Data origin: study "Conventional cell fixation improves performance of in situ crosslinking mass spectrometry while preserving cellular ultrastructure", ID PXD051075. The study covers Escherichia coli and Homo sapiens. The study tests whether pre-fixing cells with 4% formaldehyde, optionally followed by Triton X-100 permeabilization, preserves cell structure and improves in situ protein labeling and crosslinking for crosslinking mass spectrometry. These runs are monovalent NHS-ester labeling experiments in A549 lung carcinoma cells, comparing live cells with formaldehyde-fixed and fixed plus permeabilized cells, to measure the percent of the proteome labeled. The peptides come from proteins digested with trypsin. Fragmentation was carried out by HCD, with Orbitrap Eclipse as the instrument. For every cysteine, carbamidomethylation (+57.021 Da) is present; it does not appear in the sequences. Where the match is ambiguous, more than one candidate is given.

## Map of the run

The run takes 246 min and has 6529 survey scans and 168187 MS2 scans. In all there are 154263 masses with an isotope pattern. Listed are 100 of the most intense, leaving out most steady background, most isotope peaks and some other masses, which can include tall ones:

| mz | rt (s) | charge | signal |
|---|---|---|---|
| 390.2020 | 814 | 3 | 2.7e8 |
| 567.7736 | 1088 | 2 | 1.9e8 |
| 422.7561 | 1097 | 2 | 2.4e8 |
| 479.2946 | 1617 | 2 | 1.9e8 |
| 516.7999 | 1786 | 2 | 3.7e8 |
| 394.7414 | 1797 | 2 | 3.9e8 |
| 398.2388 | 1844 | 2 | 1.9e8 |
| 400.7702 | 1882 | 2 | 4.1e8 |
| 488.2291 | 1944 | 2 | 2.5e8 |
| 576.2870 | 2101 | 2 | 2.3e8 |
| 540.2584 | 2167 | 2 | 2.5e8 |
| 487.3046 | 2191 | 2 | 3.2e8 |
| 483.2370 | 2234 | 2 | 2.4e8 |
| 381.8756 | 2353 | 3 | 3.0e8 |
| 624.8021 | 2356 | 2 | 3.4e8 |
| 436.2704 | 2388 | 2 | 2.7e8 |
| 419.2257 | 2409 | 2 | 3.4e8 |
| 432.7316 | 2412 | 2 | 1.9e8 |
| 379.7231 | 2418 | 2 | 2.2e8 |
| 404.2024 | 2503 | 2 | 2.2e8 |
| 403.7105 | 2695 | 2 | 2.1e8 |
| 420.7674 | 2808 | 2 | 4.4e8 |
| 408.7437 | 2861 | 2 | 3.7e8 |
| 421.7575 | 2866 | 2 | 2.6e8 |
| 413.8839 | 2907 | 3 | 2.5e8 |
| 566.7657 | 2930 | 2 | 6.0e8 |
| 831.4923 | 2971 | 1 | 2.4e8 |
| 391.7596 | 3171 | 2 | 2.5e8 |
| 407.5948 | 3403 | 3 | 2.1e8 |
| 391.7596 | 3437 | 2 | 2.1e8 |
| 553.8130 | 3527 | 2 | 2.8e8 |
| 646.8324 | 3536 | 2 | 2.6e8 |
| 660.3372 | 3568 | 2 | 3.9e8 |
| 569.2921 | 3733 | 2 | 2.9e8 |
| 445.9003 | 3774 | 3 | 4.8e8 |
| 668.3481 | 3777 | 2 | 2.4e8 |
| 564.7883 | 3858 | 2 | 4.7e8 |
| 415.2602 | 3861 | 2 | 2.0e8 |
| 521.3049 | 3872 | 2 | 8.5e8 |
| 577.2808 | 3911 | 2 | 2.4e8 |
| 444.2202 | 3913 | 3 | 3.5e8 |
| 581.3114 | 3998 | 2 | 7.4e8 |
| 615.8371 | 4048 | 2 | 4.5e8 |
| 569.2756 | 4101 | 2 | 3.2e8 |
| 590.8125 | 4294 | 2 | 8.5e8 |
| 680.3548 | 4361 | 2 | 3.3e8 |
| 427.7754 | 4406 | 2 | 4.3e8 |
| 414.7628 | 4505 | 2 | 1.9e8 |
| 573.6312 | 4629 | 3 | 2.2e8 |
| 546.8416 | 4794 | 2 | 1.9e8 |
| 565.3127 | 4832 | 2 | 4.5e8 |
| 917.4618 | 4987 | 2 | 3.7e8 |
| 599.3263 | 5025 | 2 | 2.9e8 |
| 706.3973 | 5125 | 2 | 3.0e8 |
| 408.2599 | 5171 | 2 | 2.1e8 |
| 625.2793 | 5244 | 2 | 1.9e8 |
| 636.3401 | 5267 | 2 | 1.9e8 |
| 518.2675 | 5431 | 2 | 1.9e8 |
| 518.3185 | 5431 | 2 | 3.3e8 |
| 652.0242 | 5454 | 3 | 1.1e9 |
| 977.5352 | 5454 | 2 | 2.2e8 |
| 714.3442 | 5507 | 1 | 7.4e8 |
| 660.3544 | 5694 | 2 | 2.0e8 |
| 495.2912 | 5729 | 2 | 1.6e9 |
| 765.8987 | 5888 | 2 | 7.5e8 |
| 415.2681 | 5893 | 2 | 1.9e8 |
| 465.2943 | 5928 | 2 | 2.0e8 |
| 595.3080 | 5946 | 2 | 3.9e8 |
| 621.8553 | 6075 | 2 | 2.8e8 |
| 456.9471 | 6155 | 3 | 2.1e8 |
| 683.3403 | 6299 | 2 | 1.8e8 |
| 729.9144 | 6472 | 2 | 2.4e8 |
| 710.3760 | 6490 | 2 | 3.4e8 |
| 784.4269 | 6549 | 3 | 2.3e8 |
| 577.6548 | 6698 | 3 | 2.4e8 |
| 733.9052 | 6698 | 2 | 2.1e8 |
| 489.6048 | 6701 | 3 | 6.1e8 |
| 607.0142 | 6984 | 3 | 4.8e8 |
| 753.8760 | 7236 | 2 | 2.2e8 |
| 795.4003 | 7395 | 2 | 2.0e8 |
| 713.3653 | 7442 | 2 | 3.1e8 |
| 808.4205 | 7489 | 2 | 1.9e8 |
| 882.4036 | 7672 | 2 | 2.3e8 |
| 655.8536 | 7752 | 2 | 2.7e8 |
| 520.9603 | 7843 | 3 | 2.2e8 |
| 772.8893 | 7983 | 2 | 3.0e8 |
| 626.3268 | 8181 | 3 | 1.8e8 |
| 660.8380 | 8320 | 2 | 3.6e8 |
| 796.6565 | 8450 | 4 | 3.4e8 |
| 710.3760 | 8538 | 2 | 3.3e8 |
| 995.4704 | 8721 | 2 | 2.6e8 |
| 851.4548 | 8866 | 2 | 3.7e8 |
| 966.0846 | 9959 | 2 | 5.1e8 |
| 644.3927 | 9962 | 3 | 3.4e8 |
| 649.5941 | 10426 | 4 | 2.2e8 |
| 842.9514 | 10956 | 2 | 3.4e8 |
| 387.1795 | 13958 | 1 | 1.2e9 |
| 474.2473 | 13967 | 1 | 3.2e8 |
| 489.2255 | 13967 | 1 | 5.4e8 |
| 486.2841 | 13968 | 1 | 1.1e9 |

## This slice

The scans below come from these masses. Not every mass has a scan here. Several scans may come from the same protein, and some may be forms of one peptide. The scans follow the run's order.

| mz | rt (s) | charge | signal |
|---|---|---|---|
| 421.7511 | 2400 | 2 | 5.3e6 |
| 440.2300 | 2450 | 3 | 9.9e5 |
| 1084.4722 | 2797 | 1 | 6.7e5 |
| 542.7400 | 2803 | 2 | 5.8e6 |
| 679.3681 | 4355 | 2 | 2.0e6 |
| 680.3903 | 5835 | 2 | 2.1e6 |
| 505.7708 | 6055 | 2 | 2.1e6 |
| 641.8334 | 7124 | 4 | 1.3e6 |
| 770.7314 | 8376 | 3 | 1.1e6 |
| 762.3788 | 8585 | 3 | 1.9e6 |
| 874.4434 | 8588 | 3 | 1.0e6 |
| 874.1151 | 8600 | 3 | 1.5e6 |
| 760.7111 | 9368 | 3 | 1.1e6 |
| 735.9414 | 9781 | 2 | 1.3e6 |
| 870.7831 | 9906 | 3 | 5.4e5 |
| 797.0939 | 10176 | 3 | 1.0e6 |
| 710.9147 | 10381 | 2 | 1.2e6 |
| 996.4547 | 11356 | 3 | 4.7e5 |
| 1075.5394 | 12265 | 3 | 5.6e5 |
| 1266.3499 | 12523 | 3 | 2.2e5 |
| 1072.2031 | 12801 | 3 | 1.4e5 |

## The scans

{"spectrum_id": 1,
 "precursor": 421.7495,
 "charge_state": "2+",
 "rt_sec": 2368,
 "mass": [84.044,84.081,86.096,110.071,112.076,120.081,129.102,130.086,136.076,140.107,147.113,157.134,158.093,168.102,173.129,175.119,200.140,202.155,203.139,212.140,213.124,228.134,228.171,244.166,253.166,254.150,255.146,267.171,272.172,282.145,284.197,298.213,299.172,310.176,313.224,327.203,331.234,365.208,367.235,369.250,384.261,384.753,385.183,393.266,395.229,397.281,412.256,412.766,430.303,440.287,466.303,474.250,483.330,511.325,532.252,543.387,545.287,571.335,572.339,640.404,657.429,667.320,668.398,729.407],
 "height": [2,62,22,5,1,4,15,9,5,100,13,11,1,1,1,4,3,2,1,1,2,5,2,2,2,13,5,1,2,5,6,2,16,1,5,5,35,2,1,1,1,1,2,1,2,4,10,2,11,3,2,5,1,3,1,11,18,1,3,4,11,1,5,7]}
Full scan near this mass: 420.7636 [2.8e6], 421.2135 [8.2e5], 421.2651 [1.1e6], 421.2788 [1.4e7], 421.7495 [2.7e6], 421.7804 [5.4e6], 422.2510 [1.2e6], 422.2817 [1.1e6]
Labelled peaks: y1+ (175.119); y2+ (272.172); y4+ (474.250); y5+ (545.287); y6+ (729.407); y6++ (365.208); b2+ (298.213); b3+ (369.250); b4+ (440.287); y1-NH3+ (158.093); y2-NH3+ (255.146); imm(L/I) (86.096)
Rank 1: IK[+56.0262]AAMPR (moderate, 75%)

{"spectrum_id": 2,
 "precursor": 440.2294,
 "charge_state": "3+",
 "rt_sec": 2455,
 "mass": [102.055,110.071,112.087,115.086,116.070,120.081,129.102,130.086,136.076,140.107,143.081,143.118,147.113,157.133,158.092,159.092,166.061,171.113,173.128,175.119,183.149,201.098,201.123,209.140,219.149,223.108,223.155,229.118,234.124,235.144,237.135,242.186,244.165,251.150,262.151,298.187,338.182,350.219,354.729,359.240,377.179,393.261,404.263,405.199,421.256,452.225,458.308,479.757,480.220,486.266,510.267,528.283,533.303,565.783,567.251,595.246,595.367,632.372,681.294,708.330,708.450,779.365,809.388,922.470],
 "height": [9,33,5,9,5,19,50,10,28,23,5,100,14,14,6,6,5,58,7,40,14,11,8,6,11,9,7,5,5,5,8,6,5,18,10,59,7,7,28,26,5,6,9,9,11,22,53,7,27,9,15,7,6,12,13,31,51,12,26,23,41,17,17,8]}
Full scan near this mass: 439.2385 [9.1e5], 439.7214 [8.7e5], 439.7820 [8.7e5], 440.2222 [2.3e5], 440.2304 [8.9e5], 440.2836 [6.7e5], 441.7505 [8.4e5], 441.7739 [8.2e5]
Labelled peaks: y1+ (175.119); y2+ (338.182); y3+ (452.225); y4+ (567.251); y5+ (681.294); y6+ (809.388); y6++ (405.199); y7+ (922.470); y8++ (510.267); b2+ (171.113); y1-NH3+ (158.092); y9-H2O++ (565.783); a2+ (143.118); imm(E) (102.055); imm(R-NH3) (112.087); imm(Y) (136.076)
Rank 1: GLEPLKNN[+0.9840]NYR (high, 95%)

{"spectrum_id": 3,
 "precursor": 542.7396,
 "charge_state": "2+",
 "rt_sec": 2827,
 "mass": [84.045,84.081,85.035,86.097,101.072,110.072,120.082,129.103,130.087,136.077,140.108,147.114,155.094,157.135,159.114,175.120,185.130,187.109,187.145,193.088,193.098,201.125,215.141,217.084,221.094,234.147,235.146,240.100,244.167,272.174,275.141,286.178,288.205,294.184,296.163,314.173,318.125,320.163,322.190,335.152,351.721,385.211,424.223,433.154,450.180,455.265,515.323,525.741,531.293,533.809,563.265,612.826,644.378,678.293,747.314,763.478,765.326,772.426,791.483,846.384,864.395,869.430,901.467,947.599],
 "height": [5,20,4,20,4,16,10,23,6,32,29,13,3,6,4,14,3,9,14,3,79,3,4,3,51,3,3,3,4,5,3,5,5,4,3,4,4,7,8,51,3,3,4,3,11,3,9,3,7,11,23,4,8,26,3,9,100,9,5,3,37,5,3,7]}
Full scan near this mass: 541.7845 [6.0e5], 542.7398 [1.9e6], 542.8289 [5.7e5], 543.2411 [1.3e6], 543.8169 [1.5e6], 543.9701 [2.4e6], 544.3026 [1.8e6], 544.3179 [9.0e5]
Labelled peaks: y1+ (175.120); y2+ (335.152); y3+ (450.180); y4+ (563.265); y5+ (678.293); y6+ (765.326); y7+ (864.395); b2+ (221.094); b3+ (320.163); y2-NH3+ (318.125); y3-NH3+ (433.154); y6-H2O+ (747.314); y7-H2O+ (846.384); a2+ (193.098); internal-VS-CO (159.114); internal-VS (187.109); imm(L/I) (86.097); imm(Y) (136.077)
Rank 1: GYVSDIDCR (very high, 99%)

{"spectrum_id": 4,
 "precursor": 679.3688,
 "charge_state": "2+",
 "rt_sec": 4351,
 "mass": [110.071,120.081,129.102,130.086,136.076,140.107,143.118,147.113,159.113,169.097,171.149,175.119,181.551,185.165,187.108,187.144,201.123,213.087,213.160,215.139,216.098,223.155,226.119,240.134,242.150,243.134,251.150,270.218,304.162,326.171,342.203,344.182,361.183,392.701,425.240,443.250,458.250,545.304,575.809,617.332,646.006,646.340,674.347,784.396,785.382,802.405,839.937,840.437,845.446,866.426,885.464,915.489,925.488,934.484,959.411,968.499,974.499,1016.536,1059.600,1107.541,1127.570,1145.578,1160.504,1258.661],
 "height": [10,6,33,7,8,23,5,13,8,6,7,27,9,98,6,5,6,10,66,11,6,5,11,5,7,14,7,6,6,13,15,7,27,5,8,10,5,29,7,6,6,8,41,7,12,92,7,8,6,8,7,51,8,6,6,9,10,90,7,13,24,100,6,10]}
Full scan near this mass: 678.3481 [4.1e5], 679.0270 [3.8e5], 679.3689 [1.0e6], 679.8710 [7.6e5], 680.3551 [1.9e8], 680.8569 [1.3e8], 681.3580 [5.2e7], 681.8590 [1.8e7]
Labelled peaks: y1+ (175.119); y2+ (304.162); y3+ (361.183); y4+ (545.304); y5+ (674.347); y6+ (802.405); y7+ (915.489); y7++ (458.250); y8+ (1016.536); y9+ (1145.578); y10+ (1258.661); b2+ (213.160); b3+ (342.203); b4+ (443.250); y6-H2O+ (784.396); y6-NH3+ (785.382); y6-H2O++ (392.701); y9-H2O+ (1127.570); b4-H2O+ (425.240); a2+ (185.165); internal-TL-CO (187.144); internal-TL (215.139); internal-LQ (242.150); internal-LE (243.134); internal-LET-H2O (326.171); internal-LET (344.182)
Rank 1: VLETLQEK[+56.0262]GER (high, 90%)

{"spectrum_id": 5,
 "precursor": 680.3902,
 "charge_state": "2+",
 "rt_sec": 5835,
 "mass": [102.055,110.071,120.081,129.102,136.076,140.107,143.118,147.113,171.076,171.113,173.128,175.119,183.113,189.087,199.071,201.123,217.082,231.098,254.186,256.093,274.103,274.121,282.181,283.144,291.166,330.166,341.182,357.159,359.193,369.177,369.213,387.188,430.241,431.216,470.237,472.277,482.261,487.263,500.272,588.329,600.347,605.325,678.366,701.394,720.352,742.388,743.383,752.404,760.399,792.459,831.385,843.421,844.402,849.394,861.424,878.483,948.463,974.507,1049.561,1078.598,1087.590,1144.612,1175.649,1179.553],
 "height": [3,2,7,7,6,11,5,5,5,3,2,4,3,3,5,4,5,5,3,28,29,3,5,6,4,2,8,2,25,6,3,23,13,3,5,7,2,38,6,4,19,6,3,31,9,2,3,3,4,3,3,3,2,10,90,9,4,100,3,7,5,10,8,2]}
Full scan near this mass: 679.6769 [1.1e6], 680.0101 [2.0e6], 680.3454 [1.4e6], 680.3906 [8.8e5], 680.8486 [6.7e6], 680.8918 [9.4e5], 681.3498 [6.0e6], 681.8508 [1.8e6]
Labelled peaks: y1+ (147.113); y6+ (678.366); y8+ (878.483); y10+ (1078.598); y11+ (1175.649); y11++ (588.329); b2+ (282.181); b3+ (369.213); y1-H2O+ (129.102); a2+ (254.186); imm(E) (102.055)
Rank 1: K[+56.0262]PSISITTESLK (low, 40%)

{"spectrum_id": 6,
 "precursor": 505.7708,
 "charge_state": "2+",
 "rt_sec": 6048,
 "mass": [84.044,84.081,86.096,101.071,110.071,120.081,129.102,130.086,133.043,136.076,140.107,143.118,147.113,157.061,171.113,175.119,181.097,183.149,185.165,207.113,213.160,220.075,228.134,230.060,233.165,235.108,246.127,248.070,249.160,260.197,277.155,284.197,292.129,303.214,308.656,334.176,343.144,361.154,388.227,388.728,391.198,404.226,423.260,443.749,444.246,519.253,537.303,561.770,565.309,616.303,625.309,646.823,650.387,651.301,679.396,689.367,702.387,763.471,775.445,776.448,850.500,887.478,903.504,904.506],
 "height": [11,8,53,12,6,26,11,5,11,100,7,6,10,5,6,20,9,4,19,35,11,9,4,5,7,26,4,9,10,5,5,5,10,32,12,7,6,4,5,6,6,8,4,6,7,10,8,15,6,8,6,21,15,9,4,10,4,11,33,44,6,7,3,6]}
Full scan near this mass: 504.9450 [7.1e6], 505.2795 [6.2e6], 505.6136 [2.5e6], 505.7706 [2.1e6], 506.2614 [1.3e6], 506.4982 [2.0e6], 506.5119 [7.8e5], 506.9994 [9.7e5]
Labelled peaks: y1+ (147.113); y2+ (260.197); y3+ (423.260); y4+ (537.303); y5+ (650.387); y6+ (763.471); y7+ (850.500); b2+ (248.070); b3+ (361.154); y1-H2O+ (129.102); y1-NH3+ (130.086); b2-H2O+ (230.060); b3-H2O+ (343.144); a1+ (133.043); a2+ (220.075); internal-LNY (391.198); imm(K-NH3) (84.081); imm(L/I) (86.096); imm(Y) (136.076)
Rank 1: CSILNYLK (very high, 99%)
Apparently also in the isolation window: YAVLYQPLFDKR, 3+, precursor 504.95. Ions: y1+ (175.119); b2+ (235.108); y2+ (303.214); b3+ (334.176); y4+ (565.309); y6+ (775.445); y7+ (903.504)

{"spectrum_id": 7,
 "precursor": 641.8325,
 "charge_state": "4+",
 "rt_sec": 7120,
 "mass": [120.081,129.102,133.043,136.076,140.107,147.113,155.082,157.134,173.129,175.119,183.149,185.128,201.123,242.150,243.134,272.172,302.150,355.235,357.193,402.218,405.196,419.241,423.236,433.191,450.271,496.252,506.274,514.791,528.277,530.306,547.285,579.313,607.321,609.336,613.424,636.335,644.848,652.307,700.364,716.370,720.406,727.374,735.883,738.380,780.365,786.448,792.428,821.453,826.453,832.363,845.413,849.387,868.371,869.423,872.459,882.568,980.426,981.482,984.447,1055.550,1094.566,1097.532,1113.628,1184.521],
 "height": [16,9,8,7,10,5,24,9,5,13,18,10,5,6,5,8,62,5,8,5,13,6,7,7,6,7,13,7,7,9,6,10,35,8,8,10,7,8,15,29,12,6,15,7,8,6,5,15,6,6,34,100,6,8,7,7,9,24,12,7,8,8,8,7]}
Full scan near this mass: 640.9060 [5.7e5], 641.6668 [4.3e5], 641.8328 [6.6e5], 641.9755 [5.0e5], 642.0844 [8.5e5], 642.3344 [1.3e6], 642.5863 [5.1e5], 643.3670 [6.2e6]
Labelled peaks: y1+ (175.119); y2+ (272.172); y3+ (419.241); y4+ (506.274); y5+ (607.321); y6+ (720.406); y7+ (821.453); y8+ (981.482); y9+ (1094.566); b7+ (786.448); b8++ (450.271); b9++ (514.791); b10++ (579.313); b11++ (636.335); b12++ (700.364); b13++ (735.883); b14++ (792.428); y3-NH3+ (402.218); b13-NH3++ (727.374); imm(F) (120.081); imm(C(cam)) (133.043)
Rank 1: RKEATSILEENQALCTITSFPR (very high, 99%)

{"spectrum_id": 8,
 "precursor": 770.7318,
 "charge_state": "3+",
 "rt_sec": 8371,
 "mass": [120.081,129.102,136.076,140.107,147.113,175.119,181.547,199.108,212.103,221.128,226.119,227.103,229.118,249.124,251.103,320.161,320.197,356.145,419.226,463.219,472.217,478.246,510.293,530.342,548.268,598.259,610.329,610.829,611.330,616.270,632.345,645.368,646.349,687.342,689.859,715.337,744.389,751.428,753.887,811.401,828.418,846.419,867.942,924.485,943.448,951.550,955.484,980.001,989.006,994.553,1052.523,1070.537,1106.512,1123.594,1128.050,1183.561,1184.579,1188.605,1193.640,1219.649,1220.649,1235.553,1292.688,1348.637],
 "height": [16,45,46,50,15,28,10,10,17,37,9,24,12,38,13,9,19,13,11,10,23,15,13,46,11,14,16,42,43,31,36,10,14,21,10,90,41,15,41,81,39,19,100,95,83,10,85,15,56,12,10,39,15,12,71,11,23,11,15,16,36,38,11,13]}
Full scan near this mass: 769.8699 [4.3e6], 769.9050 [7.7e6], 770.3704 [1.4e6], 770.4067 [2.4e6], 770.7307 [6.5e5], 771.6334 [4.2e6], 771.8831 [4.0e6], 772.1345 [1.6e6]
Labelled peaks: y1+ (147.113); y5+ (419.226); y6+ (548.268); y8+ (744.389); y10+ (955.484); y10++ (478.246); y20++ (1070.537); b8+ (846.419); y1-H2O+ (129.102); y12-H2O++ (610.829); y12-NH3++ (611.330); internal-PEVK[+56.0262] (510.293); imm(F) (120.081)
Rank 1: LGCPGFTLPEVK[+56.0262]PNPVEGGASK (low, 40%)

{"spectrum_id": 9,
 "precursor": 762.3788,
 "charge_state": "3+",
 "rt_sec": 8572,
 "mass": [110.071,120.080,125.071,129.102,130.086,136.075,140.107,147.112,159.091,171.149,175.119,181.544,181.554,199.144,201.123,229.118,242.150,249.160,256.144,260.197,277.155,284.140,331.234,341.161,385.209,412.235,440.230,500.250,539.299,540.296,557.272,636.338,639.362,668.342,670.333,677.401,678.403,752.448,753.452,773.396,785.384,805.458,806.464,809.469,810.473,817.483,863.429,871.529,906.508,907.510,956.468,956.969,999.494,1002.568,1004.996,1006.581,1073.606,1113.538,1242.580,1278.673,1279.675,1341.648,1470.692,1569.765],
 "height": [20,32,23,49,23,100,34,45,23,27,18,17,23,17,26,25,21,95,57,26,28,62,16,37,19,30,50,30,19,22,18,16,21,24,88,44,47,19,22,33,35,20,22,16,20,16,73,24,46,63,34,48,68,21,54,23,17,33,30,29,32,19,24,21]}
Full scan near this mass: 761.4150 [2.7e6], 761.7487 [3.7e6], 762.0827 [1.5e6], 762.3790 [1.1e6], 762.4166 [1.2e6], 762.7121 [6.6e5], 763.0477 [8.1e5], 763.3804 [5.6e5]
Labelled peaks: y1+ (147.112); y2+ (260.197); y5+ (636.338); y6+ (773.396); y8+ (999.494); y8++ (500.250); y9+ (1113.538); y9++ (557.272); y10+ (1242.580); y11+ (1341.648); y12+ (1470.692); y13+ (1569.765); y13++ (785.384); y15++ (863.429); y16++ (956.468); y17++ (1004.996); y17+++ (670.333); b2+ (277.155); y1-H2O+ (129.102); y1-NH3+ (130.086); a2+ (249.160); internal-VE-CO (201.123); internal-VE (229.118); internal-PW-CO (256.144); internal-PW (284.140); internal-PWG (341.161); internal-GVVE (385.209); internal-PWGV (440.230); internal-PWGVV (539.299); internal-PWGVVE (668.342); imm(H) (110.071); imm(F) (120.080); imm(Y) (136.075); imm(W) (159.091); y16++ M+1 (956.969)
Rank 1: LYPWGVVEVENPEHNDFLK (very high, 99%)
Apparently also in the isolation window: VVGFHVLGPNAGEVTQGFAAALK, 3+, precursor 761.41. Ions: b2+ (199.144); y3+ (331.234); b5+ (540.296); b6+ (639.362); y7+ (677.401); b7+ (752.448); y8+ (805.458); b8+ (809.469); y9+ (906.508)

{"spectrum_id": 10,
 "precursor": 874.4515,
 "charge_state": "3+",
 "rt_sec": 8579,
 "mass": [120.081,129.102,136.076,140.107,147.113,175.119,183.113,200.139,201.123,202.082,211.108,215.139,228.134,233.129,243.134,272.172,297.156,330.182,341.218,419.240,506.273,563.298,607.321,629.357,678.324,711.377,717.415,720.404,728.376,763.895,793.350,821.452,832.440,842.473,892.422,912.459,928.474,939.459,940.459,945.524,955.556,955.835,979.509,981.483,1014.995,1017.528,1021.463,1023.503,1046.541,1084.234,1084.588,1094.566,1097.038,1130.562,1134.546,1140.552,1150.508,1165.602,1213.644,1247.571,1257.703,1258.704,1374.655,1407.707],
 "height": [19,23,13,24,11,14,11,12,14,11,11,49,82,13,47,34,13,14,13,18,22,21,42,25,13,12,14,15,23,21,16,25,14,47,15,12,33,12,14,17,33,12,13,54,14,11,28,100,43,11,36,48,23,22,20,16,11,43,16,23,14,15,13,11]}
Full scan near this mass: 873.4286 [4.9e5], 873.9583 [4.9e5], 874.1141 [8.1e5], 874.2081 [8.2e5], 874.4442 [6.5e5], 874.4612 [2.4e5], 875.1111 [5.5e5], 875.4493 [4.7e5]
Labelled peaks: y1+ (175.119); y2+ (272.172); y3+ (419.240); y4+ (506.273); y5+ (607.321); y6+ (720.404); y7+ (821.452); y8+ (981.483); y9+ (1094.566); y10+ (1165.602); y12+ (1407.707); y20++ (1140.552); b7+ (842.473); b8+ (955.556); b10+ (1213.644); b12++ (728.376); b13++ (763.895); b6-H2O+ (711.377); imm(F) (120.081)
Rank 1: RK[+56.0262]EATSILEENQALCTITSFPR selected as M+1 (high, 90%)

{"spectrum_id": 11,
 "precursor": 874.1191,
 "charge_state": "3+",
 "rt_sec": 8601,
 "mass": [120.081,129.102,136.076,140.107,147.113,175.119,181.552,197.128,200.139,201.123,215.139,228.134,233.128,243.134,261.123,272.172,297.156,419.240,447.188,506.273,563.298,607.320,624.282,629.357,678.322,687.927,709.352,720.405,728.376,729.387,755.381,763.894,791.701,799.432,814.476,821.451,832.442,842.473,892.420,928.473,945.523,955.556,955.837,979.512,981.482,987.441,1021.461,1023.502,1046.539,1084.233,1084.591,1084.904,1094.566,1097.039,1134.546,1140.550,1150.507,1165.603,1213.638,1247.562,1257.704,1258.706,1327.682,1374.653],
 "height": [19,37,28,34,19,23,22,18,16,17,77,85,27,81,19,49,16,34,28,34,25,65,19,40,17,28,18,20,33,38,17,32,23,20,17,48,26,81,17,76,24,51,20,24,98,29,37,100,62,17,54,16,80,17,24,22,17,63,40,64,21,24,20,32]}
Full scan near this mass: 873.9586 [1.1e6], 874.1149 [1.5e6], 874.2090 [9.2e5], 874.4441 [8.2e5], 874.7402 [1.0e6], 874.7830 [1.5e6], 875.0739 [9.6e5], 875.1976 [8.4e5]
Compared with scan 7, the neutral mass is about 56.03 Da heavier. The peaks in common include scan 7's y2+, y3+, y4+, y5+, y6+, y7+, y8+ and y9+. Moved by the same mass, divided by the ion's charge: scan 7's b7+ to 842.473, b12++ to 728.376, b13++ to 763.894.
Labelled peaks: y1+ (175.119); y2+ (272.172); y3+ (419.240); y4+ (506.273); y5+ (607.320); y6+ (720.405); y7+ (821.451); y8+ (981.482); y9+ (1094.566); y10+ (1165.603); b6+ (729.387); b7+ (842.473); b8+ (955.556); b9+ (1084.591); b10+ (1213.638); b11+ (1327.682); b12++ (728.376); b13++ (763.894); b13-NH3++ (755.381); a7+ (814.476); internal-TI-H2O (197.128); internal-SI (201.123); internal-TI (215.139); internal-LE (243.134); imm(F) (120.081)
Rank 1: RK[+56.0262]EATSILEENQALCTITSFPR (high, 90%)

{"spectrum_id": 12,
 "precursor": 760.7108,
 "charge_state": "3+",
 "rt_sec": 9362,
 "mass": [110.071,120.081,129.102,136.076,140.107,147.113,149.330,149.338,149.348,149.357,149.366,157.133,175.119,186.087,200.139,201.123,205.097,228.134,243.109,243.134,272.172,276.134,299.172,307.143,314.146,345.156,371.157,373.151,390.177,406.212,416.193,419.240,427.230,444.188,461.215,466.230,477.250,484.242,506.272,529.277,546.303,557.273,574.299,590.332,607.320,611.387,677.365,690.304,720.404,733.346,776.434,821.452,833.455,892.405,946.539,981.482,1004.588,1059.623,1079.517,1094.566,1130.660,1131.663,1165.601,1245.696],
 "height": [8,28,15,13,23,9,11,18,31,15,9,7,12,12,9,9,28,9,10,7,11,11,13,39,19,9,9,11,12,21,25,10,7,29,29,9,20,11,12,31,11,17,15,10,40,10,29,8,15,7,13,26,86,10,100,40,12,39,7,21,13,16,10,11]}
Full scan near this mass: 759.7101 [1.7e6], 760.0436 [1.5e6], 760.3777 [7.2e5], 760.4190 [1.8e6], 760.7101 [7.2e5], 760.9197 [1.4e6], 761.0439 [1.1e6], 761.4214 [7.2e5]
Against scan 7, this peptide measures about 284.19 Da lighter. Shared peaks include scan 7's y2+, y3+, y4+, y5+, y6+, y7+, y8+ and y9+.
Labelled peaks: y1+ (175.119); y2+ (272.172); y3+ (419.240); y4+ (506.272); y5+ (607.320); y6+ (720.404); y7+ (821.452); y8+ (981.482); y9+ (1094.566); y10+ (1165.601); y10-H2O++ (574.299); b4-H2O+ (371.157); b5-H2O+ (484.242); internal-NQA (314.146); internal-ALC (345.156); internal-NQAL (427.230); imm(F) (120.081)
Rank 1: EATSILEENQALCTITSFPR (very high, 99%)
Apparently also in the isolation window: FGANAILGVSLAVCK, 2+, precursor 760.42. Ions: y1+ (147.113); b2+ (205.097); b3+ (276.134); y2+ (307.143); b4+ (390.177); y3+ (406.212); b5+ (461.215); y4+ (477.250); y5+ (590.332); y6+ (677.365); y7+ (776.434); y8+ (833.455); y9+ (946.539); y10+ (1059.623); y11+ (1130.660)

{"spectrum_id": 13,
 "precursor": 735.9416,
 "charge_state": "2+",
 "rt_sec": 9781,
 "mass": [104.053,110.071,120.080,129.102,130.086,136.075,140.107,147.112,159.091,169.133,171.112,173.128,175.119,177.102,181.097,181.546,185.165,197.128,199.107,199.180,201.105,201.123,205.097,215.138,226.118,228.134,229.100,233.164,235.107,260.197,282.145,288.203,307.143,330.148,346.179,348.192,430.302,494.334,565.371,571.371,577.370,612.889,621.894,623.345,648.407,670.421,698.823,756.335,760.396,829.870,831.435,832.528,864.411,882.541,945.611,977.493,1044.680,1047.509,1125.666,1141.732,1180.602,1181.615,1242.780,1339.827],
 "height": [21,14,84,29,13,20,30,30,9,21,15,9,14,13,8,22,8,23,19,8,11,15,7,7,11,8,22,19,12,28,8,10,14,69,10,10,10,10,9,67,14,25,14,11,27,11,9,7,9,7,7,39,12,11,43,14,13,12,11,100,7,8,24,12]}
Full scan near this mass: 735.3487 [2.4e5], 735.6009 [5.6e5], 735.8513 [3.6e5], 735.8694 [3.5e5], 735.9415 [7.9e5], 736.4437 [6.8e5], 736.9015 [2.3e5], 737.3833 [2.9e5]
Labelled peaks: y1+ (147.112); y2+ (260.197); y4+ (430.302); y5+ (577.370); y6+ (648.407); y7+ (832.528); y8+ (945.611); y9+ (1044.680); y10+ (1141.732); y10++ (571.371); y11+ (1242.780); y11++ (621.894); y12+ (1339.827); y12++ (670.421); b2+ (229.100); b3+ (330.148); y1-H2O+ (129.102); y1-NH3+ (130.086); y11-H2O++ (612.889); a2+ (201.105); internal-PV-CO (169.133); internal-GI (171.112); internal-FG-CO (177.102); internal-PT-H2O (181.097); internal-PV (197.128); internal-PT (199.107); internal-FG (205.097); internal-PVIK[+56.0262] (494.334); internal-PVIK[+56.0262]A (565.371); imm(M) (104.053); imm(F) (120.080)
Rank 1: MPTPVIK[+56.0262]AFGILK (high, 90%)

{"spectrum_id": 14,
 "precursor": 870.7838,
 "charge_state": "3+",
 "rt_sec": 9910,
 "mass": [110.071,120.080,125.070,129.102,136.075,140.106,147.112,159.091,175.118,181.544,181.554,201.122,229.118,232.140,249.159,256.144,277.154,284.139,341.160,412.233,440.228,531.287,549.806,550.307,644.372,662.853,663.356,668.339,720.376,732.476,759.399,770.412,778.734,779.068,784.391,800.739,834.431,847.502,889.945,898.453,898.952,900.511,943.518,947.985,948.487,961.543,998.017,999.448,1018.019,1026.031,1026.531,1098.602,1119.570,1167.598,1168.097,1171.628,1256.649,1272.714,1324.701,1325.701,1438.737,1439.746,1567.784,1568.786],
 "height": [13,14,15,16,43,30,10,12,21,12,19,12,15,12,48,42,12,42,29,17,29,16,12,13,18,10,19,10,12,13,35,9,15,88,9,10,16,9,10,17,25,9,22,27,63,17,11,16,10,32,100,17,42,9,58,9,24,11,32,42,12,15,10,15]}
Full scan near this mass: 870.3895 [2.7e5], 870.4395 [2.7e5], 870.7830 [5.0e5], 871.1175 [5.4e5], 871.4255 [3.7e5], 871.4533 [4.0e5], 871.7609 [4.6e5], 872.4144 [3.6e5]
Against scan 9, this peptide measures about 325.22 Da heavier. Shared peaks include scan 9's b2+. Shifted by that mass, divided by the ion's charge: scan 9's y5+ to 961.543 (y7+ here), y6+ to 1098.602 (y8+ here), y8+ to 1324.701 (y10+ here), y8++ to 662.853 (y10++ here), y9+ to 1438.737 (y11+ here).
Labelled peaks: y1+ (175.118); y5+ (732.476); y6+ (847.502); y7+ (961.543); y8+ (1098.602); y8++ (549.806); y10+ (1324.701); y10++ (662.853); y11+ (1438.737); y12+ (1567.784); y12++ (784.391); y14++ (898.453); y15++ (947.985); y17++ (1026.031); y19++ (1167.598); y19+++ (778.734); b2+ (277.154); y14-NH3++ (889.945); a2+ (249.159); internal-PWG (341.160); internal-PWGV (440.228); internal-PWGVVE (668.339); imm(H) (110.071); imm(F) (120.080); imm(Y) (136.075); imm(W) (159.091); y8++ M+1 (550.307); y14++ M+1 (898.952); y10+ M+1 (1325.701); y11+ M+1 (1439.746); y12+ M+1 (1568.786)
Rank 1: LYPWGVVEVENPEHNDFLK[+56.0262]LR (moderate, 75%)

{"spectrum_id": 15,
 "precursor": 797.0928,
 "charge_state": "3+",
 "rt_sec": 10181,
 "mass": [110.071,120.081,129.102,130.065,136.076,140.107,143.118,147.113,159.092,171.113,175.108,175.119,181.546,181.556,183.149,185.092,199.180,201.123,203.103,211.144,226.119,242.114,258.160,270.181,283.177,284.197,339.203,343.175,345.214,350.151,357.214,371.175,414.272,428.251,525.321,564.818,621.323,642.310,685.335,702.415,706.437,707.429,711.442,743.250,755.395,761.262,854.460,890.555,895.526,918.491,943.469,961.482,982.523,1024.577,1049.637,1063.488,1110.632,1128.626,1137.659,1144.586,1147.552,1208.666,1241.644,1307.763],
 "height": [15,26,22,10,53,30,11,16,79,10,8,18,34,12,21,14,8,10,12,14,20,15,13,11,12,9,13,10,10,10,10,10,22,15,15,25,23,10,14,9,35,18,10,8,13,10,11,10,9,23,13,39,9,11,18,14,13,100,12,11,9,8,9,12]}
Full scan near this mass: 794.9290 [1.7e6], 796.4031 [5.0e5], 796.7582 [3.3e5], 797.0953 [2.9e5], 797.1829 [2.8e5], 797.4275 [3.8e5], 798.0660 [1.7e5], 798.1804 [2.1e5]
Labelled peaks: y1+ (147.113); y6+ (702.415); y8+ (918.491); y10+ (1128.626); y10++ (564.818); b3+ (357.214); b4+ (428.251); b6+ (685.335); b6++ (343.175); b8+ (961.482); b9+ (1147.552); y1-H2O+ (129.102); b3-H2O+ (339.203); b8-H2O+ (943.469); internal-PCI (371.175); internal-PLTDSQ (642.310); imm(Y) (136.076); imm(W) (159.092)
Rank 1: TK[+56.0262]AAPCIYWLPLTDSQIVQK selected as M+1 (low, 40%)

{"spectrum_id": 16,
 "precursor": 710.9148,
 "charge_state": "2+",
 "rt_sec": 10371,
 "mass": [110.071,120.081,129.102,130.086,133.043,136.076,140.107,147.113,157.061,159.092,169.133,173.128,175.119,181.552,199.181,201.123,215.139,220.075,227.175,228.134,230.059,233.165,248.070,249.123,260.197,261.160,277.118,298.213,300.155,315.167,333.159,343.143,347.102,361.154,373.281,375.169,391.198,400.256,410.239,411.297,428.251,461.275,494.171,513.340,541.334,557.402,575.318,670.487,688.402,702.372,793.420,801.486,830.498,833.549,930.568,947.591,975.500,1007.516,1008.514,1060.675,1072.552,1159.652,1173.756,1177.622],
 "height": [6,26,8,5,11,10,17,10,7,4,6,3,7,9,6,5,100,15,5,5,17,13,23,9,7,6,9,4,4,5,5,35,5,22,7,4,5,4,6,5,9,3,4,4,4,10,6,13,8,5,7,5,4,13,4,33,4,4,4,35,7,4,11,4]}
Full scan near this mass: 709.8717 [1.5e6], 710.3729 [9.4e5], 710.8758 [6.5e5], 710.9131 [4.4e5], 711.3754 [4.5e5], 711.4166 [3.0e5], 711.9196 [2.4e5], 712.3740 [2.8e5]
Compared with scan 6, this peptide measures about 410.29 Da heavier. The peaks in common include that scan's b2+, b3+, y1+ and y2+. Moved by the same mass: scan 6's y3+ to 833.549 (y6+ here), y4+ to 947.591 (y7+ here), y5+ to 1060.675 (y8+ here), y6+ to 1173.756 (y9+ here).
Labelled peaks: y1+ (147.113); y2+ (260.197); y3+ (373.281); y4+ (557.402); y5+ (670.487); y6+ (833.549); y7+ (947.591); y8+ (1060.675); y9+ (1173.756); b2+ (248.070); b3+ (361.154); y1-H2O+ (129.102); y1-NH3+ (130.086); y7-NH3+ (930.568); b2-H2O+ (230.059); b3-H2O+ (343.143); a1+ (133.043); a2+ (220.075); a3+ (333.159); internal-SI-CO (173.128); internal-IL-CO (199.181); internal-SI (201.123); internal-IL (227.175); internal-LN (228.134); internal-LK[+56.0262] (298.213); internal-LNY (391.198); internal-LK[+56.0262]L (411.297); internal-SILN (428.251); internal-YLK[+56.0262] (461.275); internal-NYLK[+56.0262] (575.318); imm(Y) (136.076)
Rank 1: CSILNYLK[+56.0262]LIK (high, 90%)

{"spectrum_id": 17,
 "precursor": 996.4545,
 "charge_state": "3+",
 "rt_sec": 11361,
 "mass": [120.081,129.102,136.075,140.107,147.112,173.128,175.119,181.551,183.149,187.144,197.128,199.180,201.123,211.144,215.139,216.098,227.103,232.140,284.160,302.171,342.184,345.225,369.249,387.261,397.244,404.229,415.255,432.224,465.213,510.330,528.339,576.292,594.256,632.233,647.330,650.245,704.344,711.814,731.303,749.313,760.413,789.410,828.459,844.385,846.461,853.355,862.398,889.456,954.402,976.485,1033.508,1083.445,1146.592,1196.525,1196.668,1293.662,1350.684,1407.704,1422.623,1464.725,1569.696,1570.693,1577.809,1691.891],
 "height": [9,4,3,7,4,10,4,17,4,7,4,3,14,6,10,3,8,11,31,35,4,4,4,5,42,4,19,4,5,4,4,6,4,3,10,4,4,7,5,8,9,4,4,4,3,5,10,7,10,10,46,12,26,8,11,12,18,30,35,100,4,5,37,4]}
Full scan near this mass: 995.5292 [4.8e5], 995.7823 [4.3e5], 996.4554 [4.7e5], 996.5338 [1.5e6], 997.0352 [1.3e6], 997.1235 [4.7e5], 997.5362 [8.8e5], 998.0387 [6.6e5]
Labelled peaks: y1+ (147.112); y4+ (465.213); y5+ (594.256); y7+ (853.355); y8+ (954.402); y9+ (1083.445); y10+ (1196.525); y12+ (1422.623); y12++ (711.814); y13+ (1569.696); b7+ (650.245); b8+ (749.313); b9+ (862.398); y1-H2O+ (129.102); y2-NH3+ (201.123); b7-H2O+ (632.233); b8-H2O+ (731.303); b9-H2O+ (844.385); imm(F) (120.081); y13+ M+1 (1570.693)
Rank 1: SGSSMEAVLPIMSQFPEIETCVECSAK (high, 90%)
Apparently also in the isolation window: SITIIGGGFLGSELACALGR, 2+, precursor 996.53. Ions: y1+ (175.119); y2+ (232.140); b3+ (302.171); y3+ (345.225); b4+ (415.255); b5+ (528.339); y5+ (576.292); y6+ (647.330); y7+ (760.413); y8+ (889.456); y9+ (976.485); y10+ (1033.508); y11+ (1146.592); y12+ (1293.662); y13+ (1350.684); y14+ (1407.704); y15+ (1464.725); y16+ (1577.809)

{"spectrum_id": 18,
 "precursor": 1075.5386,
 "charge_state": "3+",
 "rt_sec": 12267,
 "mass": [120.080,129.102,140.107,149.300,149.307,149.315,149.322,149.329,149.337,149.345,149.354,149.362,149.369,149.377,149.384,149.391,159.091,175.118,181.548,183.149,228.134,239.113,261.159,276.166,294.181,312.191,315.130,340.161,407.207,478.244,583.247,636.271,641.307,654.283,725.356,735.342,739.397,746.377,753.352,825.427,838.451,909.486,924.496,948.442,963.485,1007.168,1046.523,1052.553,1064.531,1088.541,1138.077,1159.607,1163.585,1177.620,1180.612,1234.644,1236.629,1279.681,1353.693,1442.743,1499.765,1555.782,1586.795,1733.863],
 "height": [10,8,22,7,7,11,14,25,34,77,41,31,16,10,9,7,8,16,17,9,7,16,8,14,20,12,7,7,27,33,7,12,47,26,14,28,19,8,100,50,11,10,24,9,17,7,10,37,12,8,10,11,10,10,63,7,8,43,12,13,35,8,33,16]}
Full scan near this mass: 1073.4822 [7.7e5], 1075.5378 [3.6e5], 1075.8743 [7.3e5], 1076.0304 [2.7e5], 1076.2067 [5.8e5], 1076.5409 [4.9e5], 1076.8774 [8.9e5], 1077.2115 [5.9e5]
Labelled peaks: y1+ (175.118); y2+ (276.166); y3+ (407.207); y4+ (478.244); y5+ (641.307); y6+ (825.427); y7+ (924.496); y8+ (1052.553); y9+ (1180.612); y10+ (1279.681); y11+ (1442.743); y12+ (1499.765); y13+ (1586.795); y14+ (1733.863); y21++ (1236.629); b2+ (239.113); b3+ (340.161); b5+ (583.247); b6+ (654.283); b7+ (753.352); b9+ (963.485); b10+ (1064.531); b11+ (1177.620); b12+ (1234.644); b14++ (746.377); y9-NH3+ (1163.585); b6-H2O+ (636.271); b7-H2O+ (735.342); b10-H2O+ (1046.523); b11-H2O+ (1159.607); a7+ (725.356); internal-VQ (228.134); internal-PLT-H2O (294.181); internal-PLT (312.191); internal-QDA (315.130); imm(F) (120.080)
Rank 1: THTQDAVPLTLGQEFSGYVQQVK[+56.0262]YAMTR (high, 90%)

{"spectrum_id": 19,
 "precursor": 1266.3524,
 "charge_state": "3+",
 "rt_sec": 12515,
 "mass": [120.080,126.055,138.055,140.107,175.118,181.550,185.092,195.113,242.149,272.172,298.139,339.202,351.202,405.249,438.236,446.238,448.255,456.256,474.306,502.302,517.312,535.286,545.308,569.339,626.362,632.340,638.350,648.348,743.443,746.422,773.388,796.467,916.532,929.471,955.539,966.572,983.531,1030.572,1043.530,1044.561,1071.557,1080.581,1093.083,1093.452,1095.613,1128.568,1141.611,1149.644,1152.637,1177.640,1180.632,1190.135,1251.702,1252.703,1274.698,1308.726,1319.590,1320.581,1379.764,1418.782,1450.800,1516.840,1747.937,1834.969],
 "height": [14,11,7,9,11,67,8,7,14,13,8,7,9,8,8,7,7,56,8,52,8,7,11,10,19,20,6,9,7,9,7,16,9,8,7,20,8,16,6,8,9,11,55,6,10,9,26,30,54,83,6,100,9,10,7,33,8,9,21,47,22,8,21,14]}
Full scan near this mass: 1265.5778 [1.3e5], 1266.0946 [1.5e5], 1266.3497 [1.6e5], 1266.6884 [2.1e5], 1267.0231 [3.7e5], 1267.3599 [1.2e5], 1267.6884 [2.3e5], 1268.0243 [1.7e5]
Labelled peaks: y1+ (175.118); y2+ (272.172); y4+ (456.256); y5+ (569.339); y6+ (626.362); y8+ (796.467); y10+ (966.572); y11+ (1095.613); y12+ (1152.637); y13+ (1251.702); y14+ (1308.726); y15+ (1379.764); y16+ (1450.800); y19+ (1747.937); y20+ (1834.969); y23++ (1044.561); y24++ (1093.083); y25++ (1141.611); y26++ (1190.135); b2+ (242.149); b3+ (339.202); b7+ (743.443); b14+ (1418.782); internal-SP (185.092); internal-PP (195.113); internal-PAE (298.139); internal-PPGV (351.202); internal-PPPL (405.249); internal-PPGVS (438.236); internal-PPPPG (446.238); internal-PPPGV (448.255); internal-PPPPL (502.302); internal-PPPGVS (535.286); internal-PPPPGV (545.308); imm(F) (120.080); y13+ M+1 (1252.703)
Rank 1: LQPPPPLPFGLGGFPPPPGVSPAEAAGVGEGLGLGLPSPR (very high, 99%)

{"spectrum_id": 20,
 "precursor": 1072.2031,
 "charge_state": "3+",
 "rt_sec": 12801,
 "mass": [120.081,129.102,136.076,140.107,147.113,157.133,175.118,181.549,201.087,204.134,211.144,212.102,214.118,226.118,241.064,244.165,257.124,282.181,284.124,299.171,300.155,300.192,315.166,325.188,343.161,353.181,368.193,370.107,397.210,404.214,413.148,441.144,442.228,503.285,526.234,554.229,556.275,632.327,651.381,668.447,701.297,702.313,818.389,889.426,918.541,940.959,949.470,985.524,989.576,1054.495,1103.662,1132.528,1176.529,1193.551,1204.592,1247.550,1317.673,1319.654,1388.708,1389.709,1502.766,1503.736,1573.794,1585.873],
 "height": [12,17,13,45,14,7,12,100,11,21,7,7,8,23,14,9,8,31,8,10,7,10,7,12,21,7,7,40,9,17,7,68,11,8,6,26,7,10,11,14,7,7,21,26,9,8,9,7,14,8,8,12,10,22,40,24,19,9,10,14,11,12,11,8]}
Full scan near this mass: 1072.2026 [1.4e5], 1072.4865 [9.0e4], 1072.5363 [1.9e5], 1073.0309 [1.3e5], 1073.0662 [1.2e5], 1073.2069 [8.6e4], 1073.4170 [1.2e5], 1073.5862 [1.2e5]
Labelled peaks: y1+ (147.113); y2+ (204.134); y4+ (404.214); y5+ (503.285); y6+ (632.327); y8+ (818.389); y9+ (889.426); y11+ (1204.592); y12+ (1317.673); y13+ (1388.708); y15+ (1573.794); b3+ (214.118); b4+ (343.161); b5+ (442.228); b6+ (556.275); b11+ (1132.528); b12+ (1247.550); b18++ (949.470); y1-H2O+ (129.102); y3-H2O+ (315.166); b18-NH3++ (940.959); internal-ANA (257.124); internal-IAN (299.171); internal-AEV (300.155); internal-DPK[+56.0262] (397.210); internal-PK[+56.0262]IANA (651.381); imm(Y) (136.076); y13+ M+1 (1389.709)
Rank 1: AAAEVNQDYGLDPK[+56.0262]IANAIMK[+56.0262]AADEVAEGK (high, 90%)

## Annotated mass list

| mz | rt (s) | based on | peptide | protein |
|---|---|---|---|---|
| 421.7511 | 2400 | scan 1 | IK[+56.0262]AAMPR (uncertain) | FH, if the peptide is right |
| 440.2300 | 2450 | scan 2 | GLEPLKNN[+0.9840]NYR | GCLC |
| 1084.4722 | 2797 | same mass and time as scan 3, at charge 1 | GYVSDIDCR | GCLC |
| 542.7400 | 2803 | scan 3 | GYVSDIDCR | GCLC |
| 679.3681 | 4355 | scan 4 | VLETLQEK[+56.0262]GER | GCLC |
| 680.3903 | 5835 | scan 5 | K[+56.0262]PSISITTESLK (only a guess) | ACIN1, if the peptide is right |
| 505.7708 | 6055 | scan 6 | CSILNYLK | GCLC |
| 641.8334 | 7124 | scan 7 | RKEATSILEENQALCTITSFPR | GCLC |
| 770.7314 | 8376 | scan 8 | LGCPGFTLPEVK[+56.0262]PNPVEGGASK (only a guess) | GCLC, if the peptide is right |
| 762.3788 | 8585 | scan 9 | LYPWGVVEVENPEHNDFLK | SEPTIN2 |
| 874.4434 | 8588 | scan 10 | RK[+56.0262]EATSILEENQALCTITSFPR selected as M+1 | GCLC |
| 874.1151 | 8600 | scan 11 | RK[+56.0262]EATSILEENQALCTITSFPR | GCLC |
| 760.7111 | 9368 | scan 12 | EATSILEENQALCTITSFPR | GCLC |
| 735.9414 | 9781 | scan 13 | MPTPVIK[+56.0262]AFGILK | FH |
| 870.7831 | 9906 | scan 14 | LYPWGVVEVENPEHNDFLK[+56.0262]LR (uncertain) | SEPTIN2, if the peptide is right |
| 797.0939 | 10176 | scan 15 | TK[+56.0262]AAPCIYWLPLTDSQIVQK selected as M+1 (only a guess) | ACIN1, if the peptide is right |
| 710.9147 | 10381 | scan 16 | CSILNYLK[+56.0262]LIK | GCLC |
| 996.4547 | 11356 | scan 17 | SGSSMEAVLPIMSQFPEIETCVECSAK | RHOT2 |
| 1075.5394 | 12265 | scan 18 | THTQDAVPLTLGQEFSGYVQQVK[+56.0262]YAMTR | FH |
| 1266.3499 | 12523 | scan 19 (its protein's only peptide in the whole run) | LQPPPPLPFGLGGFPPPPGVSPAEAAGVGEGLGLGLPSPR | PRCC (rests on one peptide) |
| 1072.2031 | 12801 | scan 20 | AAAEVNQDYGLDPK[+56.0262]IANAIMK[+56.0262]AADEVAEGK | FH |

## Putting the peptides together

- Scans 2, 3, 4, 6, 7, 10, 11, 12 and 16: 7 peptides of Glutamate--cysteine ligase catalytic subunit (GCLC, P48506). These scans cover residues 74-84, 128-149, 288-296, 313-323 and 553-563 of its 637 residues. Scan 8 may belong here too.
- Scans 13, 18 and 20: 3 peptides of Fumarate hydratase, mitochondrial (FH, P07954). These scans cover residues 88-100, 102-131 and 234-261 of its 510 residues. Scan 1 may belong here too.